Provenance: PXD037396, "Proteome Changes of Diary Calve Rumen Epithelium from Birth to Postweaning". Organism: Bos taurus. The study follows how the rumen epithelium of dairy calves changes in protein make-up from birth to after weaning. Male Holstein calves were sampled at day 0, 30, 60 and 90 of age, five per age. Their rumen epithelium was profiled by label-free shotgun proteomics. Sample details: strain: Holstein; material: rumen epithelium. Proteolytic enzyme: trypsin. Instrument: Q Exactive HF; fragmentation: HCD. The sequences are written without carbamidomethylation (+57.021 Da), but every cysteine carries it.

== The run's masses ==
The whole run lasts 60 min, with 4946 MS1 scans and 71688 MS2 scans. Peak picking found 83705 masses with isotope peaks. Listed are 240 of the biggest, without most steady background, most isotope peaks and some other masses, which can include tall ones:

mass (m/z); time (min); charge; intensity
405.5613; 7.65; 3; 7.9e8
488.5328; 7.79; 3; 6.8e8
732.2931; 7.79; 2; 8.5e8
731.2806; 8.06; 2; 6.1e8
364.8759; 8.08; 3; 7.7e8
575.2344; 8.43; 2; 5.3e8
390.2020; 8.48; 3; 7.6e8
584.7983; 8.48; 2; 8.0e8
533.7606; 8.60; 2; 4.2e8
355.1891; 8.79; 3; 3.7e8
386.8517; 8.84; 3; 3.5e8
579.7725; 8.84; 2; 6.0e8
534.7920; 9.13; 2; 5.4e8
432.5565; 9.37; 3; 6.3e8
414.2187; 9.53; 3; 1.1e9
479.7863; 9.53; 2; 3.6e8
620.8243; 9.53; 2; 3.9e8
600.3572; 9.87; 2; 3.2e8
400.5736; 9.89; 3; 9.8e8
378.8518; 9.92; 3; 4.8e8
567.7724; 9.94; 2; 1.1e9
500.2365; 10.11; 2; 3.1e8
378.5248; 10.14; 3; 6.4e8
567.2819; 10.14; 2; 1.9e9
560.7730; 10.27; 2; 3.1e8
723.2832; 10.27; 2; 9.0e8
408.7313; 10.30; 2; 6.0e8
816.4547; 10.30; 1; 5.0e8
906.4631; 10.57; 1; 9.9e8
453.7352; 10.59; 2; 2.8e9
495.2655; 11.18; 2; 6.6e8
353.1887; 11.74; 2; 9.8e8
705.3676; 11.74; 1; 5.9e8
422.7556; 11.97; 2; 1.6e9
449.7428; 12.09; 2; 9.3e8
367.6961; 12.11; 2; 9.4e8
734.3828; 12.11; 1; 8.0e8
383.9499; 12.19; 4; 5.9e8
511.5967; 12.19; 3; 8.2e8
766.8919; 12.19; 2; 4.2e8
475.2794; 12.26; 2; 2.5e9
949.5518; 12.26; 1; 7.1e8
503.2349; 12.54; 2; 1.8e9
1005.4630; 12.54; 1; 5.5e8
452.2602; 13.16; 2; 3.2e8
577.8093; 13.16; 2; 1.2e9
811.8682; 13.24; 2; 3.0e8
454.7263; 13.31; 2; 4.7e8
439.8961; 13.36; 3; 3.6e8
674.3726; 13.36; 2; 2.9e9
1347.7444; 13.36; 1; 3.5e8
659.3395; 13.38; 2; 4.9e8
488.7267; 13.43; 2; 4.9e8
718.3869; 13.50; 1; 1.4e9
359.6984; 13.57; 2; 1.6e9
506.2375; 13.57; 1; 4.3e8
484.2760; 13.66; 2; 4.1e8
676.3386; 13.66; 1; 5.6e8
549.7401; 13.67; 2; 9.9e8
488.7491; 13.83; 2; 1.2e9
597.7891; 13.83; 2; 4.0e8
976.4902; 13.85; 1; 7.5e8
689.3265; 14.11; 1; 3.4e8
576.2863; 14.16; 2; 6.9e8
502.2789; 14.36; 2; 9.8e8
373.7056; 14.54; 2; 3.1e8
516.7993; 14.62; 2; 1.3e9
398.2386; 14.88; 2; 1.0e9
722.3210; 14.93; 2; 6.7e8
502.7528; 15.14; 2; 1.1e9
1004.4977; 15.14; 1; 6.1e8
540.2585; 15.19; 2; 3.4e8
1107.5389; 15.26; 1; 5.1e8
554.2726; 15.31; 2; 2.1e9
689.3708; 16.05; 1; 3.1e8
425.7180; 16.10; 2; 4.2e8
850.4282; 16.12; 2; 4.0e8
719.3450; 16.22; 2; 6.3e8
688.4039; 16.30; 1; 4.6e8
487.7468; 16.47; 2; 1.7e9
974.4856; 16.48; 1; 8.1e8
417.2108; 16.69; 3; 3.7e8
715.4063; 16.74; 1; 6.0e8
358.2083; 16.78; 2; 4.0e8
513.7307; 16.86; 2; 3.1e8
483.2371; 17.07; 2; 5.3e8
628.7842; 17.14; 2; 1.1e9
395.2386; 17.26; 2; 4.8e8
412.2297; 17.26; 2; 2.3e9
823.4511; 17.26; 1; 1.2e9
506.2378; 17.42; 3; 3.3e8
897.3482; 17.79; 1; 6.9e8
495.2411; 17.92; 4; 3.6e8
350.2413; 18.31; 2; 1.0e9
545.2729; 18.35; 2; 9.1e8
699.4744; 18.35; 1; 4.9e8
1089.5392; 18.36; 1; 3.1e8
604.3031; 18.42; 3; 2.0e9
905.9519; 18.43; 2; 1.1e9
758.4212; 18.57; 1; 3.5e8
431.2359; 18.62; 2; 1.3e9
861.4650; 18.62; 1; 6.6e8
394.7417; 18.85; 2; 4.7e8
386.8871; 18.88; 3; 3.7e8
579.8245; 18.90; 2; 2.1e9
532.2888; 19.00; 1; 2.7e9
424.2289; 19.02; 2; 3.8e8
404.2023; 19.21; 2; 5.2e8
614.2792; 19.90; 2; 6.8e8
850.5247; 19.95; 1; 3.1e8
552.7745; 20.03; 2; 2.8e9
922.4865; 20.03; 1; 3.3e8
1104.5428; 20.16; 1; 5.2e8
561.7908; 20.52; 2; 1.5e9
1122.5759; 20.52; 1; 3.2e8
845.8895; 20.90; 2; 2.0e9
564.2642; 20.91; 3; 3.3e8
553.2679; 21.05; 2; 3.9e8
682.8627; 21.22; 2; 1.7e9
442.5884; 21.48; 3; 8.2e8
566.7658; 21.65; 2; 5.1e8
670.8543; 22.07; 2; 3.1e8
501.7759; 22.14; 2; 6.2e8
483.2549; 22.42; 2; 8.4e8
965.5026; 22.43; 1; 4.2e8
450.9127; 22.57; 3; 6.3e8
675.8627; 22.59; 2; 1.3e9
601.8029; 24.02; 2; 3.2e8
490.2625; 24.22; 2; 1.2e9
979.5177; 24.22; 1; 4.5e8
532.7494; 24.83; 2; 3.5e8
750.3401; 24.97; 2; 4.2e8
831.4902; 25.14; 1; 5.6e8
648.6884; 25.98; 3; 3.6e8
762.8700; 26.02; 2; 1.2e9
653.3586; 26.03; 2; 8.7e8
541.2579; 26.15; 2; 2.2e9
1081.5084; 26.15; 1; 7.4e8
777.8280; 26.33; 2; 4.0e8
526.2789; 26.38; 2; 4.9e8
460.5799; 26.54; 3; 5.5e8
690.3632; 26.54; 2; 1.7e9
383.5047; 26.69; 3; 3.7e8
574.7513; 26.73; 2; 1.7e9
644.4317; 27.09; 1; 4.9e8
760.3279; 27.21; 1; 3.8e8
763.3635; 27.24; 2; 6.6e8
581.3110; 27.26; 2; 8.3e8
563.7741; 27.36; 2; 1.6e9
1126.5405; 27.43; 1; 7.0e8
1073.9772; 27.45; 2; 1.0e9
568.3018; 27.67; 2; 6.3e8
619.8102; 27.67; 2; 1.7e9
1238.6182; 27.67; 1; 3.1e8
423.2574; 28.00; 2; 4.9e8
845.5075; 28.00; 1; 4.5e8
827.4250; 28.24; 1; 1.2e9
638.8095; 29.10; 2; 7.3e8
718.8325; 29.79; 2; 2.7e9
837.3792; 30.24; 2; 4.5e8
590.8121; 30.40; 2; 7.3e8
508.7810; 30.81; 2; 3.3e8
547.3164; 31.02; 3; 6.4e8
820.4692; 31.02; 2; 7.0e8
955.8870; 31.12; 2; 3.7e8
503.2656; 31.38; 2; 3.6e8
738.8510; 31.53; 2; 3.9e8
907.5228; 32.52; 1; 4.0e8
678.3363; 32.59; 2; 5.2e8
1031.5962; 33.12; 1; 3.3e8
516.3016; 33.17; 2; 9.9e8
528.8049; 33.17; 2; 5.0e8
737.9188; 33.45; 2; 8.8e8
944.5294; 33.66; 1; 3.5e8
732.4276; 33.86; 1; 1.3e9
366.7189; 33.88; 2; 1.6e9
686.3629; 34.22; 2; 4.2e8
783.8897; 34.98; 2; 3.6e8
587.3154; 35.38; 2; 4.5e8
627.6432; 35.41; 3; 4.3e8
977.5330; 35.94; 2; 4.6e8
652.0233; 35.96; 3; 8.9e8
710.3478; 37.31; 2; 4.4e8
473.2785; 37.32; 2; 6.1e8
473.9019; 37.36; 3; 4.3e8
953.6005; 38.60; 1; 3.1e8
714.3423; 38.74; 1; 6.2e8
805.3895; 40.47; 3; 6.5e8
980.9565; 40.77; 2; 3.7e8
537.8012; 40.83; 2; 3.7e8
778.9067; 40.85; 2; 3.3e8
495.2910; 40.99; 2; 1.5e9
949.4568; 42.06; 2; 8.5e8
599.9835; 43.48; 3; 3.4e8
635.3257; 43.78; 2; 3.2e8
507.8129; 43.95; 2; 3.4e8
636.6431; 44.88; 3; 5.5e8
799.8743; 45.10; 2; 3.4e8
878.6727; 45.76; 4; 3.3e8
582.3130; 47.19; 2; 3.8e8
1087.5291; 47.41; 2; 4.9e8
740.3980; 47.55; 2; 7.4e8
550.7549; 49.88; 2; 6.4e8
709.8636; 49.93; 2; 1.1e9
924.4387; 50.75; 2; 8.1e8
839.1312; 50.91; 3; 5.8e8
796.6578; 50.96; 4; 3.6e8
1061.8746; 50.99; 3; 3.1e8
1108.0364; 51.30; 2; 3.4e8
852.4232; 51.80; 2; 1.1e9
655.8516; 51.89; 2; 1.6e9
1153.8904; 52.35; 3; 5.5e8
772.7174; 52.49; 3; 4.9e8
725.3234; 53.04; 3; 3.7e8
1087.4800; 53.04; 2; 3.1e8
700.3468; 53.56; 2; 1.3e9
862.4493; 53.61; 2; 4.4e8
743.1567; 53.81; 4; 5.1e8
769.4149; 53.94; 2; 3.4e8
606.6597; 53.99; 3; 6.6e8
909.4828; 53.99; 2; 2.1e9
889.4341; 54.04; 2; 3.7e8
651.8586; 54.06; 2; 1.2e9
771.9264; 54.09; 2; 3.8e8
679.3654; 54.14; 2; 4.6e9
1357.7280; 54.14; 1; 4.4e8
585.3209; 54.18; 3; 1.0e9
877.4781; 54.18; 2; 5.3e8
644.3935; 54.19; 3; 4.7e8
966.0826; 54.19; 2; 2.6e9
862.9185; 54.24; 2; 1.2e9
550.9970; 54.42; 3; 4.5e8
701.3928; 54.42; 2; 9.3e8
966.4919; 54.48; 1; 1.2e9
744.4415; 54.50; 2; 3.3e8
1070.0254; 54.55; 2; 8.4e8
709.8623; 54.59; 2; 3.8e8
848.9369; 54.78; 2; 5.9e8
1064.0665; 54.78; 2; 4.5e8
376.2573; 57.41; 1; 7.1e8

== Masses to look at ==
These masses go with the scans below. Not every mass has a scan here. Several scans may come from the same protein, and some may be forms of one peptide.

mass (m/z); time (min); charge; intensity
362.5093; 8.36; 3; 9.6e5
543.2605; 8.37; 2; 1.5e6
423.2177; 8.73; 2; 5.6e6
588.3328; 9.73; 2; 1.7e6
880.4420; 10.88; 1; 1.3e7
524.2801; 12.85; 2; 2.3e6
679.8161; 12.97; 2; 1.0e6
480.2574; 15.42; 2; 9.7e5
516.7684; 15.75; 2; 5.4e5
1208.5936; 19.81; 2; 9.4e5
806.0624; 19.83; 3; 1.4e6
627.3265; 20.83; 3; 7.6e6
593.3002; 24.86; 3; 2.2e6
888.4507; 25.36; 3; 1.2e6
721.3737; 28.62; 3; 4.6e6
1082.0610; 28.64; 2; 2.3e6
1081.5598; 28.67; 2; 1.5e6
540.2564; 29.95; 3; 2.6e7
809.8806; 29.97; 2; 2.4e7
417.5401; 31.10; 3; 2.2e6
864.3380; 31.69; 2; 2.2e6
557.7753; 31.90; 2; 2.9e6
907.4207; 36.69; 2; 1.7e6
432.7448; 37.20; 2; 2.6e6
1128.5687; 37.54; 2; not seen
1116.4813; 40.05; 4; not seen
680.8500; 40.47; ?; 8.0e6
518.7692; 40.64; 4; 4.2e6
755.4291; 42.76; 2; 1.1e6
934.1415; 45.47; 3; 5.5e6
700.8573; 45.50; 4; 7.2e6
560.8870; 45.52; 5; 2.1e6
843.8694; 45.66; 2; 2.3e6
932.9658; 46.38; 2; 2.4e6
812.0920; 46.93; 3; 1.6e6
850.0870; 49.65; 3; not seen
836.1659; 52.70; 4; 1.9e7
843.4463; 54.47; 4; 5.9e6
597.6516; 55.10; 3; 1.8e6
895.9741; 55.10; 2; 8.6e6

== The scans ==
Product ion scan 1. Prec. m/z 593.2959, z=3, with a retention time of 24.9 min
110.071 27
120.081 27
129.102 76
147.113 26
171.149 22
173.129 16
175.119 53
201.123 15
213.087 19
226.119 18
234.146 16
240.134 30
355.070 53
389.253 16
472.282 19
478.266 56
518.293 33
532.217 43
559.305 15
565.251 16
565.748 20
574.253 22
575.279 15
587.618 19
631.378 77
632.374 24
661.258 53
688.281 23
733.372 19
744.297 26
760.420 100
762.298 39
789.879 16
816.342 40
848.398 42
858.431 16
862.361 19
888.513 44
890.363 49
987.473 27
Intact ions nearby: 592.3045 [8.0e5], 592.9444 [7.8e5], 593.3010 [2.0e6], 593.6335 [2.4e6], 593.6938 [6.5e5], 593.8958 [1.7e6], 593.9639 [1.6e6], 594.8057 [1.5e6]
Matches:
1. RMEDETQKELETLR: 0.99
Protein: a variant or close relative of Phosphatidylinositol transfer protein beta isoform (PITPNB, Q9TR36)
Annotation:
y1	175.12
y3	389.25
y4	518.29
b4	532.22
y9 2+	559.31
b9-H2O 2+	565.25
b9-NH3 2+	565.75
b9 2+	574.25
precursor-NH3 3+	587.62
y5	631.38
b5	661.26
b6-H2O	744.30
y6	760.42
b6	762.30
y7	888.51
b7	890.36

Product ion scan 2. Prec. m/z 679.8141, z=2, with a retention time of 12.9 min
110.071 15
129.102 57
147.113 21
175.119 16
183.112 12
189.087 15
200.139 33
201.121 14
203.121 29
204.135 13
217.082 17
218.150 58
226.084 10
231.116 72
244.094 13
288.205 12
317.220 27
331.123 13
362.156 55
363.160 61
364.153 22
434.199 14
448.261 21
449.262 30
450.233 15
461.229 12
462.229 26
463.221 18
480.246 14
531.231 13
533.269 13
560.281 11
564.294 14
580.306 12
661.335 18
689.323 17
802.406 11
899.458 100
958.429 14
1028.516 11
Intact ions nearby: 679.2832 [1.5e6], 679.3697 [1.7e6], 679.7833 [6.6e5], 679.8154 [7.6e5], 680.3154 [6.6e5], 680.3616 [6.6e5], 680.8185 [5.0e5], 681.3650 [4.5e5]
Matches:
1. SENEPIENEAAR: 0.90
Annotation:
y1	175.12
a2	189.09
b2	217.08
b3	331.12
y8 2+	450.23
y5	560.28
y6	689.32
y7	802.41
y8	899.46

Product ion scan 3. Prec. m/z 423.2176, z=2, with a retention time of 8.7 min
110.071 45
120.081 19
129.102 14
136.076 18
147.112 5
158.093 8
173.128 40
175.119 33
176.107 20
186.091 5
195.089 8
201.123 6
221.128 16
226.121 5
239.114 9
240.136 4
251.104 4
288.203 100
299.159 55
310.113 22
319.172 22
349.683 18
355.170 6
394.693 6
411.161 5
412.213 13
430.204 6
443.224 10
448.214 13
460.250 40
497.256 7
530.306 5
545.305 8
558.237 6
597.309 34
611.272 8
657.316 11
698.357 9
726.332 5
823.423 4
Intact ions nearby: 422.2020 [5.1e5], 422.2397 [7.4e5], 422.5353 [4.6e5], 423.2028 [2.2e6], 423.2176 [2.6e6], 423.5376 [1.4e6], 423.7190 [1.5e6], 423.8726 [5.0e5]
Matches:
1. FTHGDIR: 0.99
Protein: Junctional adhesion molecule A (F11R, Q9XT56)
Annotation:
H immonium	110.07
F immonium	120.08
y1-NH3	158.09
y1	175.12
int. HG	195.09
a2	221.13
int. TH	239.11
y2	288.20
y5 2+	299.16
int. HGD	310.11
y6 2+	349.68
int. THGD	411.16
y4-NH3	443.22
y4	460.25
b5	558.24
y5	597.31
y6	698.36

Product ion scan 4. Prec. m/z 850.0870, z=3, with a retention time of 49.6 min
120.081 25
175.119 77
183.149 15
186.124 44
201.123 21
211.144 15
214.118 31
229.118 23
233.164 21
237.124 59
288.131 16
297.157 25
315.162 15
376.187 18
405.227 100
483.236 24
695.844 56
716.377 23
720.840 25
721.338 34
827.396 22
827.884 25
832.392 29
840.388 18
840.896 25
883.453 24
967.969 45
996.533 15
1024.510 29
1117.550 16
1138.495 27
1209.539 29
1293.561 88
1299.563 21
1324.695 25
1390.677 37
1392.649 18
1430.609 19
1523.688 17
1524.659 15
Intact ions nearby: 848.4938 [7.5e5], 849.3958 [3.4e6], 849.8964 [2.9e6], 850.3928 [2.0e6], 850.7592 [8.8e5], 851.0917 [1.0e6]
Matches:
1. NVTWISALSADPCHLAQHCLVR: 0.90
Protein: F-box protein 22 (FBXO22, A5PJX0)
Annotation:
y1	175.12
a2	186.12
b2	214.12
b3-H2O	297.16
b3	315.16
b4-H2O	483.24
y11 2+	695.84
y14 2+	832.39
y7	883.45
y17 2+	967.97
y8	996.53
y18 2+	1024.51
y19 2+	1117.55
y11	1390.68

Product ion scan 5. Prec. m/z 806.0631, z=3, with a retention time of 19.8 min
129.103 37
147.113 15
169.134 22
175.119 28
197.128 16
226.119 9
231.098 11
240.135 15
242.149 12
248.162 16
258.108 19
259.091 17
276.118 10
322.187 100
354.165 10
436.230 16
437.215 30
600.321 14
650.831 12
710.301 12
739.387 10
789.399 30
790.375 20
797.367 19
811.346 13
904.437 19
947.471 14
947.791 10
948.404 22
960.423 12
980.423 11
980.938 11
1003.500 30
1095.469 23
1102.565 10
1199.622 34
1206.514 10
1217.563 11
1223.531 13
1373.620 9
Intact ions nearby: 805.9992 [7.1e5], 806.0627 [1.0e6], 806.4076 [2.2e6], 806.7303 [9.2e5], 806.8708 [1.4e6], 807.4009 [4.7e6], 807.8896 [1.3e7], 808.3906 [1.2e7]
Matches:
1. EELEKDTDEKPVVDAQNEVTK: 0.90
Protein: LRR binding FLII interacting protein 1 (LRRFIP1, A0A3Q1MHP5)
Annotation:
y1-H2O	129.10
y1	147.11
a2	231.10
y2	248.16
b2	259.09
b3-H2O	354.17
y11 2+	600.32
y7	789.40
y8	904.44
b8	960.42
y9	1003.50
y10	1102.57
y11	1199.62
b10	1217.56

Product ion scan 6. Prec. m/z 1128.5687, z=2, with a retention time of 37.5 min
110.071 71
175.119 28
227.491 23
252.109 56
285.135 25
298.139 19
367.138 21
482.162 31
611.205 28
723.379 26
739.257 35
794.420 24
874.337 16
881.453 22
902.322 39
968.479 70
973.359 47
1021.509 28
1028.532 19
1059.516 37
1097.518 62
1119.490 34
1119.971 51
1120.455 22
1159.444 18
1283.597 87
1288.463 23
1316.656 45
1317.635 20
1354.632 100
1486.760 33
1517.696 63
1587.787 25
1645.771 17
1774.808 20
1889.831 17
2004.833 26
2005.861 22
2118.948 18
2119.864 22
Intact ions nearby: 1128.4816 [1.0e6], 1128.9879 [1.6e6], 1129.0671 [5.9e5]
Matches:
1. AEPEAGLTGLGAQGGTAASSPLSGR at M+1: 0.60
Protein: LRR binding FLII interacting protein 1 (LRRFIP1, A0A3Q1MHP5), if the peptide is right
Annotation:
y1	175.12
b3	298.14
y15	1316.66
y17	1486.76

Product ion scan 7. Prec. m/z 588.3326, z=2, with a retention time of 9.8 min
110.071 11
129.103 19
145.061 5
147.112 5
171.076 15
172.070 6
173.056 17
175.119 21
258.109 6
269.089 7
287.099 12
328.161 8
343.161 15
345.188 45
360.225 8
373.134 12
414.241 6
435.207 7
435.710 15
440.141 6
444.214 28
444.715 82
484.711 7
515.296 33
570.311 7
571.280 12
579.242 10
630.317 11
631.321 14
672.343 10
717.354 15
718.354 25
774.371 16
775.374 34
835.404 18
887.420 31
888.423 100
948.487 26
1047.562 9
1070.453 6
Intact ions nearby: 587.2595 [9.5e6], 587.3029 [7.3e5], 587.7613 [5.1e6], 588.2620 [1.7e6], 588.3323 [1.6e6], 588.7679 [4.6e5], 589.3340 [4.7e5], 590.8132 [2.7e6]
Matches:
1. KVIYSQPNAR: 0.90
Protein: Junctional adhesion molecule A (F11R, Q9XT56)
Annotation:
y1	175.12
y6-NH3 2+	328.16
y6	672.34
y7	835.40
y8	948.49
y9	1047.56

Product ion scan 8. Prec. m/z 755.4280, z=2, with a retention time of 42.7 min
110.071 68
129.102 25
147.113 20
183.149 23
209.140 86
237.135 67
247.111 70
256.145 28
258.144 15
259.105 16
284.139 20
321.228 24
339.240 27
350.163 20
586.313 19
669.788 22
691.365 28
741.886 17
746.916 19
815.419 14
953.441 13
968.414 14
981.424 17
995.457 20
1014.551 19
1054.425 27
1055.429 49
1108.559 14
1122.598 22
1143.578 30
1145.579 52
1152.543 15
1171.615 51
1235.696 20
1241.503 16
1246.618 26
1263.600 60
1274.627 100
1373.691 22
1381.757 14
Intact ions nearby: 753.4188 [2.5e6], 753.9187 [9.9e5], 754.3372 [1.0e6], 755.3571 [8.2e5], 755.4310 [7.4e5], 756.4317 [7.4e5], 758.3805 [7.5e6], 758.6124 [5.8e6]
Matches:
1. KPLPDTVLEELQK: 0.90
Protein: Superkiller complex protein 3 (SKIC3, A0A3Q1M8Y4)
Annotation:
y1-H2O	129.10
y1	147.11
y2-NH3	258.14
b3-H2O	321.23
b3	339.24
y10 2+	586.31
precursor-NH3 2+	746.92
b10	1122.60
y10	1171.62
b11	1235.70
y12	1381.76

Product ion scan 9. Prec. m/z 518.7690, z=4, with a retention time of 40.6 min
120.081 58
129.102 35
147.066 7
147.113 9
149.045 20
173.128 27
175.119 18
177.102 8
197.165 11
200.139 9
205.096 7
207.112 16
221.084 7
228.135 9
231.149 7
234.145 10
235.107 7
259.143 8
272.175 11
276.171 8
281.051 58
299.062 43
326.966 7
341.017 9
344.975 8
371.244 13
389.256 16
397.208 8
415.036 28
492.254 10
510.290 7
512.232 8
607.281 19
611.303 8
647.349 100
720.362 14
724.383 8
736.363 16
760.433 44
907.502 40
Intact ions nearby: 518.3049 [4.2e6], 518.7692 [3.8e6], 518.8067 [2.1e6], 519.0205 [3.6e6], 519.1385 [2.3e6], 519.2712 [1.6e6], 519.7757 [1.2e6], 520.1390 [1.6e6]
Matches:
1. FSLNLNTNHGHILVDYSK: 0.90
Protein: Glucose-6-phosphate isomerase (GPI, Q3ZBD7)
Annotation:
F immonium	120.08
y1-H2O	129.10
y1	147.11
a2	207.11
y2	234.15
b2	235.11
y3	397.21
y4	512.23
y5	611.30
y6	724.38
Looks chimeric with: KFLPLFDR (2+, m/z 518.30): y1 175.12, b2 276.17, b3 389.26, y5 647.35, y6 760.43, y7 907.50

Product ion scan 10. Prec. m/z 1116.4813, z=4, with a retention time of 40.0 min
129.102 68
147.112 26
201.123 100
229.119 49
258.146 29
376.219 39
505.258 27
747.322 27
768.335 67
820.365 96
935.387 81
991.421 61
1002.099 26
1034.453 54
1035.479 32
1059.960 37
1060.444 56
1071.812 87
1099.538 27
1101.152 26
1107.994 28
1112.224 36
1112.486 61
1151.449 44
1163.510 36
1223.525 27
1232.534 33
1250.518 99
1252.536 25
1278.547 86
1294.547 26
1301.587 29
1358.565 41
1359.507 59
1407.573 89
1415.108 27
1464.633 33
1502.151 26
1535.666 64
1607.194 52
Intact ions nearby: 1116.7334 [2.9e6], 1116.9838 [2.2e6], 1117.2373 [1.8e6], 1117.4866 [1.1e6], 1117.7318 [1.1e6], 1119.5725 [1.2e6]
Matches:
1. DISTSKDEDCVPLGGECHEDDINELVKEDEVDGEEETQK: 0.90
Protein: Craniofacial development protein 2 (CFDP2, O02751)
Annotation:
y1-H2O	129.10
y1	147.11
a2	201.12
b2	229.12
y2-NH3	258.15
y3	376.22
y4	505.26
y13 2+	768.34
y7	820.37
y8	935.39
b9	991.42
y9	1034.45
y28 3+	1071.81
precursor-NH3 4+	1112.22
b10	1151.45
y10	1163.51
y21-NH3 2+	1223.53
b11-H2O	1232.53
b11	1250.52
y11	1278.55
b24 2+	1358.57
y12	1407.57
b25 2+	1415.11
b26 2+	1464.63
y26 2+	1502.15
y13	1535.67
y28 2+	1607.19

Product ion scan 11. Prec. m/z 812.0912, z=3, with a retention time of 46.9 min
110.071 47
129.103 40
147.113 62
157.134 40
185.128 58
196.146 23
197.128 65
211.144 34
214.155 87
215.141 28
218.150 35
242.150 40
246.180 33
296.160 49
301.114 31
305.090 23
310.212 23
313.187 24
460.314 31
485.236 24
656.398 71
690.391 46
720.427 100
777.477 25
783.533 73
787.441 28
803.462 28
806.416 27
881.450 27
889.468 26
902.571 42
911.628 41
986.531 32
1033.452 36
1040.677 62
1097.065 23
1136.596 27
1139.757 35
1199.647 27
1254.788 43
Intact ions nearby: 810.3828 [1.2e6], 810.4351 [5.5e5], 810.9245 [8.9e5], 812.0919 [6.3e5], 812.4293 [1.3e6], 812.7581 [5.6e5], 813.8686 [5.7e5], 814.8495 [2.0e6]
Matches:
1. QLAACILEAHQNVAQMPLVEAK: 0.90
Protein: FERM domain containing kindlin 1 (FERMT1, A0A3Q1MW48)
Annotation:
H immonium	110.07
y1-H2O	129.10
y1	147.11
a2	214.16
y2	218.15
b2	242.15
b3-NH3	296.16
int. PLV	310.21
b3	313.19
y6	656.40
y7	787.44
precursor-NH3 3+	806.42
b8-H2O	881.45
y16 2+	889.47
y9	986.53
y20 2+	1097.07
y11	1199.65

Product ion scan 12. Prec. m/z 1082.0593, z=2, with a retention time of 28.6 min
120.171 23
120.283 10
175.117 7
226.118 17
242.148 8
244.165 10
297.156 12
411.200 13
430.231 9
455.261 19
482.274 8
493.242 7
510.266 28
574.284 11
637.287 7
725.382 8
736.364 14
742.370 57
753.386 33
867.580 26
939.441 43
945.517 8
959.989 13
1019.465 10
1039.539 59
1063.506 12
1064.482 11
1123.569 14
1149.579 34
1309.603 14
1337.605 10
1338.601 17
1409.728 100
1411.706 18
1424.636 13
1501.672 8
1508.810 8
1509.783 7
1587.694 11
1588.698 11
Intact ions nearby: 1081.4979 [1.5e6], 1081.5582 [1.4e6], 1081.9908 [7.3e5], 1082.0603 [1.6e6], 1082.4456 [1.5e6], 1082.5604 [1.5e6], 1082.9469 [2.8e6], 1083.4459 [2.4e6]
Matches:
1. DKPQANVPSSVPSLPAGSGPEK at M+1: 0.90
Protein: Craniofacial development protein 2 (CFDP2, O02751)
Annotation:
b2-H2O	226.12
int. PQA	297.16
int. PQAN	411.20
y4	430.23
int. PQANV	510.27
y6	574.28
b6-NH3	637.29
b7-NH3	736.36
y8	742.37
b7	753.39
y20 2+	959.99
y11	1039.54
b11	1123.57
y15	1409.73
y16	1508.81

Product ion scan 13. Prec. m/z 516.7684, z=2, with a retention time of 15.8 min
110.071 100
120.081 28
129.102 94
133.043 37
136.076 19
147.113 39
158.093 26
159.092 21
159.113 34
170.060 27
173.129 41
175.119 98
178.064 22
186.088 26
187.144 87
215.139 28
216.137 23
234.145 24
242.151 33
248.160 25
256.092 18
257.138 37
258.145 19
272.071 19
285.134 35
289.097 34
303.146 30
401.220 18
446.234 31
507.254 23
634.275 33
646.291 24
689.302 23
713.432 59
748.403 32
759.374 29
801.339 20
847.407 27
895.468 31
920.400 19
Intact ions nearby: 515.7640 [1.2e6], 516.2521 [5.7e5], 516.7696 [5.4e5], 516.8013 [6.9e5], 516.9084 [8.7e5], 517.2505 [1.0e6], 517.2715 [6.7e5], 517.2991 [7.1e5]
Matches:
1. HFIQCLSK: 0.99
Protein: Superkiller complex protein 3 (SKIC3, A0A3Q1M8Y4)
Annotation:
H immonium	110.07
F immonium	120.08
y1-H2O	129.10
C(cam) immonium	133.04
y1	147.11
y2-H2O	216.14
y2	234.15
a2	257.14
b2	285.13
y4	507.25
y6	748.40
y7	895.47

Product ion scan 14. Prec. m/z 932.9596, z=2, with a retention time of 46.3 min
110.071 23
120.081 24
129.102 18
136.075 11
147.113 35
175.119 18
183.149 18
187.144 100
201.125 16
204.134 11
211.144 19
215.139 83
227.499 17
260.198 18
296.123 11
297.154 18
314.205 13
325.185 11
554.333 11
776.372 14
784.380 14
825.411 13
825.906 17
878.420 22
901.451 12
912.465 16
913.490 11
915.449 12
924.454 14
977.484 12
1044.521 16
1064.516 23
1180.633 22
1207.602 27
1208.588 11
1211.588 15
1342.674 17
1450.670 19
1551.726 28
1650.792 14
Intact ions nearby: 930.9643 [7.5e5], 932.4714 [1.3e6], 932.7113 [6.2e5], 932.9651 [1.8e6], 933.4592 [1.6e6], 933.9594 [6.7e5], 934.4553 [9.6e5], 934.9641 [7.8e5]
Matches:
1. TIVTN(deam)EYMKDDFFIK: 0.60
Protein: Phosphatidylinositol transfer protein beta isoform (PITPNB, Q9TR36), if the peptide is right
Annotation:
F immonium	120.08
y1-H2O	129.10
Y immonium	136.08
y1	147.11
a2	187.14
int. VT	201.13
b2	215.14
y2	260.20
b3	314.21
y4	554.33
y6	784.38
y13 2+	825.91
y7	912.47
precursor-NH3 2+	924.45
b9-NH3	1064.52
y11	1450.67
y12	1551.73
y13	1650.79

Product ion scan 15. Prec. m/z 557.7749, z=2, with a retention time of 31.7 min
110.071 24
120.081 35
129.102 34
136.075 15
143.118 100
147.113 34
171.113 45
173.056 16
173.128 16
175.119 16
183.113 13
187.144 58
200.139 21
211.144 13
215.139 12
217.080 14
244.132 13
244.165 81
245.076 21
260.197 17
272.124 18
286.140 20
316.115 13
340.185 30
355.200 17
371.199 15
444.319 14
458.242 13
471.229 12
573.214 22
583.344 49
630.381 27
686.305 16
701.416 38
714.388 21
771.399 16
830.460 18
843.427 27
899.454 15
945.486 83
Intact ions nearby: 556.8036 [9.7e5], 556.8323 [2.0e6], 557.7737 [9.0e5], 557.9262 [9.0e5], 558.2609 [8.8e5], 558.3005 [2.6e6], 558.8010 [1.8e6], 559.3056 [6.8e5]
Matches:
1. DGVEMPLEPK: 0.99
Protein: Junctional adhesion molecule A (F11R, Q9XT56)
Annotation:
y1-H2O	129.10
y1	147.11
b2	173.06
y2	244.17
b3	272.12
int. PLE	340.19
y3-H2O	355.20
int. EMPL	471.23
y5	583.34
y6	714.39
y7	843.43
Looks chimeric with: AVDEAADALLK (2+, m/z 558.30): b2 171.11, y2 260.20, b3 286.14, y4 444.32, y6 630.38, y7 701.42, y8 830.46, y9 945.49

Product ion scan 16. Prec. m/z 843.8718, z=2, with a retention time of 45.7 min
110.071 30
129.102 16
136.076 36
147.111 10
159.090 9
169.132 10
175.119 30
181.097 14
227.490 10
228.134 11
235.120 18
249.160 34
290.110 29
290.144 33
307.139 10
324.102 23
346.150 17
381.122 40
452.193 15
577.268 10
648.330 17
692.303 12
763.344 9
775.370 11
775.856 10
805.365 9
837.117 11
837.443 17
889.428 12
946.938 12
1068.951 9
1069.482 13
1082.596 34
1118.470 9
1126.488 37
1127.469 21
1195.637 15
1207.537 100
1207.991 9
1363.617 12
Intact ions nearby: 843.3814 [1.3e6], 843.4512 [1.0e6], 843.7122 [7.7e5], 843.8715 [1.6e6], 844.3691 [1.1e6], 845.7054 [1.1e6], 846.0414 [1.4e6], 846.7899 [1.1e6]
Matches:
1. YCGVPGEYWLGN(deam)DR: 0.45
Protein: Fibrinogen beta chain (FGB, P02676), if the peptide is right
Annotation:
Y immonium	136.08
W immonium	159.09
y1	175.12
y2	290.14
b2	324.10
b3	381.12
y10	1207.54
y12	1363.62

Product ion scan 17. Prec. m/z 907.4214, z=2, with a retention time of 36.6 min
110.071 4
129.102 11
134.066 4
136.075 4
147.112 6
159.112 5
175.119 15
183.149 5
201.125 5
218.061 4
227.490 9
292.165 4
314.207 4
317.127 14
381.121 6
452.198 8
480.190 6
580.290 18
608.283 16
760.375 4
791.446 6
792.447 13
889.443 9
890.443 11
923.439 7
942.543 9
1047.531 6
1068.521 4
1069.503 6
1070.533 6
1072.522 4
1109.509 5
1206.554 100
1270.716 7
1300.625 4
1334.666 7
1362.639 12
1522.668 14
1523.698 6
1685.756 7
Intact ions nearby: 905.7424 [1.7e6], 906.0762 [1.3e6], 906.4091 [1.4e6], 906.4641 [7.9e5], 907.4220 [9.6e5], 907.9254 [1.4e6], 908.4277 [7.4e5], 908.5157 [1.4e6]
Matches:
1. KYCGVPGEYWLGNDR: 0.99
Protein: Fibrinogen beta chain (FGB, P02676)
Annotation:
Y immonium	136.08
y1	175.12
int. CG	218.06
b2	292.17
int. CGV	317.13
int. YCG	381.12
b3	452.20
int. YCGV	480.19
a5	580.29
b5	608.28
y6	760.38
y7	923.44
y9	1109.51
y10	1206.55
y12	1362.64
y13	1522.67
y14	1685.76

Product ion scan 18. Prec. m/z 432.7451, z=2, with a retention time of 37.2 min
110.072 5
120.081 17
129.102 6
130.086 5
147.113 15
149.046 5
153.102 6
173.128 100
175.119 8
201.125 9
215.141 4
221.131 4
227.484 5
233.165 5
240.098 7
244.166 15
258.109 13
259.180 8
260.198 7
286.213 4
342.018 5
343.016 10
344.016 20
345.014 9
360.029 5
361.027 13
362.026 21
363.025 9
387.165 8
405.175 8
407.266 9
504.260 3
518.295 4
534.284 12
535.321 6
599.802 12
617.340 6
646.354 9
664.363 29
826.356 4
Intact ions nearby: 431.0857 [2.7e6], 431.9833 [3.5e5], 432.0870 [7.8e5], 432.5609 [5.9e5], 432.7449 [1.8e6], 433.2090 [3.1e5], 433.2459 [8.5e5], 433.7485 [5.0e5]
Matches:
1. SLEQFLK: 0.99
Protein: Monocyte differentiation antigen CD14 (CD14, Q95122)
Annotation:
F immonium	120.08
y1-H2O	129.10
y1-NH3	130.09
y1	147.11
a2	173.13
b2	201.13
int. EQ-H2O	240.10
int. EQ	258.11
y2	260.20
int. EQF-H2O	387.17
int. EQF	405.18
y3	407.27
y4-NH3	518.30
y4	535.32
y5-H2O	646.35
y5	664.36

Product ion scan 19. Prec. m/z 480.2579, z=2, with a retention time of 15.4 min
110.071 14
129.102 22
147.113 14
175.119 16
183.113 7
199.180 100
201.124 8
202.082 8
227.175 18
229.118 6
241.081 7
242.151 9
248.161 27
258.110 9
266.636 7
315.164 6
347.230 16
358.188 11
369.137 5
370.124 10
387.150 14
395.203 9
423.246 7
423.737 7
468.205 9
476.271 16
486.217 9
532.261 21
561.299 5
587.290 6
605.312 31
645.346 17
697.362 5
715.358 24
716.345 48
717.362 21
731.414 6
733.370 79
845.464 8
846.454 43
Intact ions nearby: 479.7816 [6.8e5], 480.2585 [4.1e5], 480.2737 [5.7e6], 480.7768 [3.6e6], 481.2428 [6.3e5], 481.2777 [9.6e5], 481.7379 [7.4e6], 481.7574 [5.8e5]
Matches:
1. NSLLHGYR: 0.99
Protein: TBC1 domain family member 17 (TBC1D17, F1N196)
Annotation:
H immonium	110.07
y1	175.12
b2	202.08
y4 2+	266.64
b3	315.16
y3	395.20
y4	532.26
y5	645.35
y7	845.46
Looks chimeric with: LLQEEVTK (2+, m/z 480.27): y1 147.11, b2 227.18, y2 248.16, y3 347.23, y4 476.27, y5 605.31, y6 733.37, y7 846.45

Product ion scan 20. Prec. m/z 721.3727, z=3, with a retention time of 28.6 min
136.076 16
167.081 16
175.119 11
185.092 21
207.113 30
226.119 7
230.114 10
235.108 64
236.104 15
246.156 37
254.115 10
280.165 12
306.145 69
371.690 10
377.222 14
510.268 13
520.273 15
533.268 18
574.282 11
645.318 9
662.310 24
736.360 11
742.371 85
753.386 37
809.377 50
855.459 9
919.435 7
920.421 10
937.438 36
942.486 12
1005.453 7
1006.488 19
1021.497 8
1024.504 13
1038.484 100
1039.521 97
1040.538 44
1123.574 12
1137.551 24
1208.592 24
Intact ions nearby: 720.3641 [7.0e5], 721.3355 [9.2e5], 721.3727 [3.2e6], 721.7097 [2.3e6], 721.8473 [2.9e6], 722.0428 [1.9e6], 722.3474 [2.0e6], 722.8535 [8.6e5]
Matches:
1. DKPQANVPSSVPSLPAGSGPEK: 0.90
Protein: Craniofacial development protein 2 (CFDP2, O02751)
Annotation:
b2-H2O	226.12
y8 2+	371.69
int. PQANV	510.27
y11 2+	520.27
y6	574.28
y7	645.32
b7-NH3	736.36
y8	742.37
b7	753.39
y9	855.46
y10	942.49
b10-H2O	1006.49
b10	1024.50
b11	1123.57

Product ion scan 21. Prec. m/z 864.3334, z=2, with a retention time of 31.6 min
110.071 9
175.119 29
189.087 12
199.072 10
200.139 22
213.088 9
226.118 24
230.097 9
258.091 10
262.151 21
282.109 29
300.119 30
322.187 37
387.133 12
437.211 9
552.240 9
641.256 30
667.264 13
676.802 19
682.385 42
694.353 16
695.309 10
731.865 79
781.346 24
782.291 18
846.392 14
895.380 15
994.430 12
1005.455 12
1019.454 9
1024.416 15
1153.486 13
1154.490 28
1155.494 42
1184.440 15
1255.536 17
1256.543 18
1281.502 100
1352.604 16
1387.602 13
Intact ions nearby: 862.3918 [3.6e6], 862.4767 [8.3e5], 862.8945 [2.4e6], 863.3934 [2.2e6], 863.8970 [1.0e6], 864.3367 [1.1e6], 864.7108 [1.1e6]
Matches:
1. DTTEPCELDDDDFR: 0.99
Protein: Monocyte differentiation antigen CD14 (CD14, Q95122)
Annotation:
y1	175.12
a2	189.09
b2-H2O	199.07
b3-H2O	300.12
y2	322.19
int. EPC	387.13
y3	437.21
y4	552.24
y10 2+	641.26
y5	667.26
y6	782.29
y7	895.38
y8	1024.42
y9	1184.44
y10	1281.50

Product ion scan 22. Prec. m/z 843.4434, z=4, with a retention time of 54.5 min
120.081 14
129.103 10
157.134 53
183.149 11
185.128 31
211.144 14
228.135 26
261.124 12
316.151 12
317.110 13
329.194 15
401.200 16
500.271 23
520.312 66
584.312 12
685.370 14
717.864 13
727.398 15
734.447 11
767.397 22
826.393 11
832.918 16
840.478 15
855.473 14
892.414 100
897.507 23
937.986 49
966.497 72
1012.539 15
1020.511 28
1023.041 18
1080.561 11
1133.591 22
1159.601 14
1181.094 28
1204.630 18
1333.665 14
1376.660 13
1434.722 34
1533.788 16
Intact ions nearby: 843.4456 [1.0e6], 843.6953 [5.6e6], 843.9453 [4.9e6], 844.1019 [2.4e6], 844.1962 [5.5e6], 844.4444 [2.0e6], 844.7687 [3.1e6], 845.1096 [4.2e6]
Matches:
1. AITDVINIGIGGSDLGPLMVTEALKPYSSEGPR: 0.99
Protein: Glucose-6-phosphate isomerase (GPI, Q3ZBD7)
Annotation:
a2	157.13
int. PL-CO	183.15
b2	185.13
int. PL	211.14
int. IN	228.14
int. PY	261.12
int. TDV	316.15
int. GGSD	317.11
y3	329.19
b4	401.20
b5	500.27
y13 2+	717.86
b7	727.40
y14 2+	767.40
y15 2+	832.92
b8	840.48
y8	892.41
b9	897.51
y17 2+	937.99
y18 2+	966.50
y9	1020.51
y19 2+	1023.04
y20 2+	1080.56
y10	1133.59
y23 2+	1181.09
y11	1204.63
y12	1333.67
y13	1434.72
y14	1533.79

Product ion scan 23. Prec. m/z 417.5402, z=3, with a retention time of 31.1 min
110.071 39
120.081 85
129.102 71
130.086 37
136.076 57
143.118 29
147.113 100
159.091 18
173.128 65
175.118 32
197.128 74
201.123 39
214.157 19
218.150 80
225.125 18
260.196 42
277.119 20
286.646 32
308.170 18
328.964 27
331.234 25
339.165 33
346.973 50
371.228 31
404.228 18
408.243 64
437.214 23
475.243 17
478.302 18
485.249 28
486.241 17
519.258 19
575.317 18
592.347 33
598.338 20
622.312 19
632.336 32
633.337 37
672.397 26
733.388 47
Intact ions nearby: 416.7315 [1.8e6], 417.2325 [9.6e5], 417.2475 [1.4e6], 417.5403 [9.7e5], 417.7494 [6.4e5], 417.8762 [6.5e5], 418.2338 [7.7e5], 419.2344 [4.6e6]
Matches:
1. GIHEYDFEIK: 0.90
Protein: G protein subunit alpha 13 (GNA13, G5E6P3)
Annotation:
H immonium	110.07
F immonium	120.08
y1-H2O	129.10
y1-NH3	130.09
Y immonium	136.08
a2	143.12
y1	147.11
y2	260.20
b3	308.17
y3-H2O	371.23
b4	437.21

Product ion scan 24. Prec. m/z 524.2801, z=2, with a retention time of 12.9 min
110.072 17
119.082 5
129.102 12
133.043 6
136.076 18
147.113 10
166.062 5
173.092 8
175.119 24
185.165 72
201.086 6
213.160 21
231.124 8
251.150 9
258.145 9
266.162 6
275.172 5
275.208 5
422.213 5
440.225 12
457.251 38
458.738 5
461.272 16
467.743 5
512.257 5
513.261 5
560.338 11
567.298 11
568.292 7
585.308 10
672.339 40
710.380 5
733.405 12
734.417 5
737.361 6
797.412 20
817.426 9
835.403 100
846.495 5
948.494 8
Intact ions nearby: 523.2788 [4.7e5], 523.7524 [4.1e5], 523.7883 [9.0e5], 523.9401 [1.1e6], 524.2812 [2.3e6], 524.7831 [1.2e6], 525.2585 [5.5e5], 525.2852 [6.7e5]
Against scan 7, the neutral mass is about 128.11 Da lighter. The peaks in common include scan 7's y1, y6, y7 and y8.
Matches:
1. VIYSQPNAR: 0.99
Protein: Junctional adhesion molecule A (F11R, Q9XT56)
Annotation:
Y immonium	136.08
y1	175.12
a2	185.17
b2	213.16
y4-NH3	440.23
y4	457.25
y5	585.31
y6	672.34
y7	835.40
y8	948.49

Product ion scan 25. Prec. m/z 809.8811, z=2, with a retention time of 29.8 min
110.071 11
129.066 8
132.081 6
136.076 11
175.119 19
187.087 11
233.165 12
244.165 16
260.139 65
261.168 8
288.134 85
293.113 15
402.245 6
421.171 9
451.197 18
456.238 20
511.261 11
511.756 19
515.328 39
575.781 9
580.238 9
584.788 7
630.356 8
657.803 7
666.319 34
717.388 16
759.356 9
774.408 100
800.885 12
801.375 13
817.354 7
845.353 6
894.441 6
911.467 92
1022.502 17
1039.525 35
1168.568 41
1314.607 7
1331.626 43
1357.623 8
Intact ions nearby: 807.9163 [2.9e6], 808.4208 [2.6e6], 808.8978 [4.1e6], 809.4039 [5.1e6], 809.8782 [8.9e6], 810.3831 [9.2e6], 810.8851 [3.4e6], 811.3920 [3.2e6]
Matches:
1. TWYEQHGSDLNLR: 0.99
Protein: Glucose-6-phosphate isomerase (GPI, Q3ZBD7)
Annotation:
H immonium	110.07
Y immonium	136.08
y1	175.12
a2	260.14
b2	288.13
int. YE	293.11
y3	402.25
int. YEQ	421.17
b3	451.20
y8 2+	456.24
y9-H2O 2+	511.26
y9-NH3 2+	511.76
y4	515.33
y10-H2O 2+	575.78
b4	580.24
y10 2+	584.79
y5	630.36
y11-NH3 2+	657.80
y11 2+	666.32
y6	717.39
y12 2+	759.36
y7	774.41
precursor-NH3 2+	801.38
b6	845.35
y8-NH3	894.44
y8	911.47
y9-NH3	1022.50
y9	1039.53
y10	1168.57
y11-NH3	1314.61
y11	1331.63

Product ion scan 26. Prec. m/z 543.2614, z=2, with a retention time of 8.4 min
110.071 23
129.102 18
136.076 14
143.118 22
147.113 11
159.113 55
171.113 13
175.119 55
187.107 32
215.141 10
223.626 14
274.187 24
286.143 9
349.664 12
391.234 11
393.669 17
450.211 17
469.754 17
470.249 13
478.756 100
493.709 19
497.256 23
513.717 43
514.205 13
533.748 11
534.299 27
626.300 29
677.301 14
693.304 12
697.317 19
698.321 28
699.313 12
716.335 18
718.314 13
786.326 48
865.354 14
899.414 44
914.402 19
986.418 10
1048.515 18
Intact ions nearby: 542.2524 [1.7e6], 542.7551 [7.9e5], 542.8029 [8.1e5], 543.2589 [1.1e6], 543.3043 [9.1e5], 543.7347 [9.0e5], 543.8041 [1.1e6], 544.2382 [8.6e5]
Matches:
1. SVLCEGHQR: 0.99
Protein: Probable cytosolic iron-sulfur protein assembly protein CIAO1 (CIAO1, Q32PJ6)
Annotation:
H immonium	110.07
a2	159.11
y1	175.12
b2	187.11
y6 2+	393.67
y7 2+	450.21
y4	497.26
y5	626.30
y6	786.33
y7	899.41

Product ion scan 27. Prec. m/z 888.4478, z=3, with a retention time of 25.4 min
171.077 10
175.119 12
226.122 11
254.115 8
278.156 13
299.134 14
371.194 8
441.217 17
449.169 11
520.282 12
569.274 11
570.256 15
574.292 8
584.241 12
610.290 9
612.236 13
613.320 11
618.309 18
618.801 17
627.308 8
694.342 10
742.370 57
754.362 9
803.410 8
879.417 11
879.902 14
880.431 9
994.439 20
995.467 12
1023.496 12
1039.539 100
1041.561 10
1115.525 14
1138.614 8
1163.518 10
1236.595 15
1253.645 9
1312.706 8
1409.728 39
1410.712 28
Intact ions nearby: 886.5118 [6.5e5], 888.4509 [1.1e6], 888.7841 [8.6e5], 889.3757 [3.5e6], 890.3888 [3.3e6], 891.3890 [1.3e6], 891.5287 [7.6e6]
Matches:
1. QDEKDKPQANVPSSVPSLPAGSGPEK at M+1: 0.60
Protein: Craniofacial development protein 2 (CFDP2, O02751), if the peptide is right
Annotation:
int. GSGP	299.13
int. VPSS	371.19
y11 2+	520.28
y6	574.29
y13 2+	613.32
b11-H2O 2+	618.31
b11-NH3 2+	618.80
b11 2+	627.31
y8	742.37
b14-NH3 2+	754.36
b15-H2O 2+	803.41
y11	1039.54
y12	1138.61
b11-NH3	1236.60
y15	1409.73

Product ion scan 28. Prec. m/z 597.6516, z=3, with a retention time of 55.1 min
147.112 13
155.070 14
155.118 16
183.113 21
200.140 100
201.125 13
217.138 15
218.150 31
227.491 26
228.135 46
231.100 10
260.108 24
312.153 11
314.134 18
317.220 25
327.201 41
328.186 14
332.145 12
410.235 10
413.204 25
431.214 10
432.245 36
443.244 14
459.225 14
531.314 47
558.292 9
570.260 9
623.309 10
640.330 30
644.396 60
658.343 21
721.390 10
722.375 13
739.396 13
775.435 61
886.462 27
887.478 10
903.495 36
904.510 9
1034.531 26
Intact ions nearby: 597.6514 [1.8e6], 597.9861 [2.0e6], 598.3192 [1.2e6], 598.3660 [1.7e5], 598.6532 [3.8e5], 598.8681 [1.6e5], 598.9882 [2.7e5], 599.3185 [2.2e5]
Matches:
1. NLVTETVMQMLVDVAK: 0.99
Protein: Glucose-6-phosphate isomerase (GPI, Q3ZBD7)
Annotation:
y1	147.11
a2	200.14
y2-NH3	201.13
y2	218.15
b2	228.14
int. MQ	260.11
int. TET-H2O	314.13
y3	317.22
b3	327.20
int. LVD	328.19
int. TET	332.15
b4-H2O	410.24
int. VTET	431.21
y4	432.25
y8-H2O 2+	443.24
int. MLVD	459.23
y5	531.31
y10-H2O 2+	558.29
b6-H2O	640.33
y6	644.40
b6	658.34
b7-H2O	739.40
y7	775.44
y8-NH3	886.46
y8	903.50
y9	1034.53

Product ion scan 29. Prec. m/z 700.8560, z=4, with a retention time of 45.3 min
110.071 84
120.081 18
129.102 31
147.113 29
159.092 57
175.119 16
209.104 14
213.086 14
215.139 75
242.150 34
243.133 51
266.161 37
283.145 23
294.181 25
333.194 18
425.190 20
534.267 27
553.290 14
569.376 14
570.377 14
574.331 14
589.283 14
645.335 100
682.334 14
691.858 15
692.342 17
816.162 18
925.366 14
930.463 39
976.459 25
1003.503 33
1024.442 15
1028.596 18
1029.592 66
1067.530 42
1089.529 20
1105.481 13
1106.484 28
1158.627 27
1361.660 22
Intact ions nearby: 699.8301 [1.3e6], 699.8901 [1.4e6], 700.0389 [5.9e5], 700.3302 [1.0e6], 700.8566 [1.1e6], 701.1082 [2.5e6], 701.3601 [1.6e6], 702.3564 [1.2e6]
Matches:
1. IETWHKPDLGTLENVHGLDPNTWK: 0.90
Protein: Phosphatidylinositol transfer protein beta isoform (PITPNB, Q9TR36)
Annotation:
H immonium	110.07
y1-H2O	129.10
y1	147.11
W immonium	159.09
int. PD	213.09
a2	215.14
b2	243.13
int. HK	266.16
y2	333.19
int. TWH	425.19
y9 2+	534.27
int. TWHK	553.29
y5	645.34
y8	930.46
y18 2+	1003.50
y9	1067.53

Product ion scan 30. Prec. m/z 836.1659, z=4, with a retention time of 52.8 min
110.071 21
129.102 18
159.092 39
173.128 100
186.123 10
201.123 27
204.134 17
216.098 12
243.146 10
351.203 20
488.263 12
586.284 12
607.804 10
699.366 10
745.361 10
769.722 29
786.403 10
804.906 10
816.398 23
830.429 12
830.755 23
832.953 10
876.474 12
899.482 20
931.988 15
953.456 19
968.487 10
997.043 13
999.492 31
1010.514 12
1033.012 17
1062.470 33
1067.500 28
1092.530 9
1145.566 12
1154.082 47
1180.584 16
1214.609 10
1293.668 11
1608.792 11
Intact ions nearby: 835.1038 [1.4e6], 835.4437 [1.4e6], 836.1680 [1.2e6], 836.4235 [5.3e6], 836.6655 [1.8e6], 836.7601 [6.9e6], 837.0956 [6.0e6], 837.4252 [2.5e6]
Matches:
1. VNYQTGPIVWGEPGTN(deam)GQHAFYQLIHQGTK: 0.40
2. VNYQTGPIVWGEPGTNGQ(deam)HAFYQLIHQGTK: 0.05
3. VNYQTGPIVWGEPGTNGQHAFYQLIHQ(deam)GTK: 0.05
The fragments leave the site open.
Protein: Glucose-6-phosphate isomerase (GPI, Q3ZBD7), if the peptide is right
Annotation under the best match:
H immonium	110.07
y1-H2O	129.10
W immonium	159.09
a2	186.12
y18 2+	999.49
y20 2+	1092.53

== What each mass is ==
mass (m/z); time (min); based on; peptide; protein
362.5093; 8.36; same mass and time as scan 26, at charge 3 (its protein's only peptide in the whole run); SVLCEGHQR; CIAO1 (rests on one peptide)
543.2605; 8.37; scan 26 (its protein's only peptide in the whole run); SVLCEGHQR; CIAO1 (rests on one peptide)
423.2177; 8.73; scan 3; FTHGDIR; F11R
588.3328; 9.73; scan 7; KVIYSQPNAR; F11R
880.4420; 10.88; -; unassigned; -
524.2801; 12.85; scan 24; VIYSQPNAR; F11R
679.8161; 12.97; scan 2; SENEPIENEAAR; -
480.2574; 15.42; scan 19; NSLLHGYR; TBC1D17
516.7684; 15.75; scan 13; HFIQCLSK; SKIC3
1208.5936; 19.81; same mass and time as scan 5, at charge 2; EELEKDTDEKPVVDAQNEVTK; LRRFIP1
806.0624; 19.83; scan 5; EELEKDTDEKPVVDAQNEVTK; LRRFIP1
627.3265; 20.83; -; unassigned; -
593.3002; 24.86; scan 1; RMEDETQKELETLR; a variant or close relative of PITPNB
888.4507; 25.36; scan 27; QDEKDKPQANVPSSVPSLPAGSGPEK at M+1 (uncertain); CFDP2, if the peptide is right
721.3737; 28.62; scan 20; DKPQANVPSSVPSLPAGSGPEK; CFDP2
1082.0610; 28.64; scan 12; DKPQANVPSSVPSLPAGSGPEK at M+1; CFDP2
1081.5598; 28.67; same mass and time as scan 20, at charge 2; DKPQANVPSSVPSLPAGSGPEK; CFDP2
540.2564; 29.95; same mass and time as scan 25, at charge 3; TWYEQHGSDLNLR; GPI
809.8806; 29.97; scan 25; TWYEQHGSDLNLR; GPI
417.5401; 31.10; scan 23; GIHEYDFEIK; GNA13
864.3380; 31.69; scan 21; DTTEPCELDDDDFR; CD14
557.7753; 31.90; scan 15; DGVEMPLEPK; F11R
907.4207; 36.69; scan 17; KYCGVPGEYWLGNDR; FGB
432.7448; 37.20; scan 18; SLEQFLK; CD14
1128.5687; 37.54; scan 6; AEPEAGLTGLGAQGGTAASSPLSGR at M+1 (uncertain); LRRFIP1, if the peptide is right
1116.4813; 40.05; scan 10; DISTSKDEDCVPLGGECHEDDINELVKEDEVDGEEETQK; CFDP2
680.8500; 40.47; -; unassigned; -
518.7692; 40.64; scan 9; FSLNLNTNHGHILVDYSK; GPI
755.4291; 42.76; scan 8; KPLPDTVLEELQK; SKIC3
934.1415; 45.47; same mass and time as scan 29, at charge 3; IETWHKPDLGTLENVHGLDPNTWK; PITPNB
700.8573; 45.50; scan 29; IETWHKPDLGTLENVHGLDPNTWK; PITPNB
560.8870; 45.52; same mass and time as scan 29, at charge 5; IETWHKPDLGTLENVHGLDPNTWK; PITPNB
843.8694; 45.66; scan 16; YCGVPGEYWLGN(deam)DR (only a guess); FGB, if the peptide is right
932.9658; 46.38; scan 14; TIVTN(deam)EYMKDDFFIK (uncertain); PITPNB, if the peptide is right
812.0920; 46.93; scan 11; QLAACILEAHQNVAQMPLVEAK; FERMT1
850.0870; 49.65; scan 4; NVTWISALSADPCHLAQHCLVR; FBXO22
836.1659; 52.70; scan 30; VNYQTGPIVWGEPGTN(deam)GQHAFYQLIHQGTK (only a guess); GPI, if the peptide is right
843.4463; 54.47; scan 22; AITDVINIGIGGSDLGPLMVTEALKPYSSEGPR; GPI
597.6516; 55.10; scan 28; NLVTETVMQMLVDVAK; GPI
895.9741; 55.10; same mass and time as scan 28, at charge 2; NLVTETVMQMLVDVAK; GPI

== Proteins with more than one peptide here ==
- Scans 1 and 29: 2 peptides of Phosphatidylinositol transfer protein beta isoform (PITPNB, Q9TR36) or of its close relatives. Scan 14 may belong here too.
- Scans 3, 7, 15 and 24: 4 peptides of Junctional adhesion molecule A (F11R, Q9XT56). These scans cover residues 63-69, 168-177 and 276-285 of its 298 residues.
- Scans 8 and 13: 2 peptides of Superkiller complex protein 3 (SKIC3, A0A3Q1M8Y4). These scans cover residues 416-423 and 1587-1599 of its 1772 residues.
- Scans 9, 22, 25 and 28: 4 peptides of Glucose-6-phosphate isomerase (GPI, Q3ZBD7). These scans cover residues 15-27, 40-73 and 148-180 of its 557 residues. Scan 30 may belong here too.
- Scans 10, 12 and 20: 2 peptides of Craniofacial development protein 2 (CFDP2, O02751). These scans cover residues 8-46 and 560-581 of its 592 residues. Scan 27 may belong here too.
- Scans 18 and 21: 2 peptides of Monocyte differentiation antigen CD14 (CD14, Q95122). These scans cover residues 21-34 and 66-72 of its 373 residues.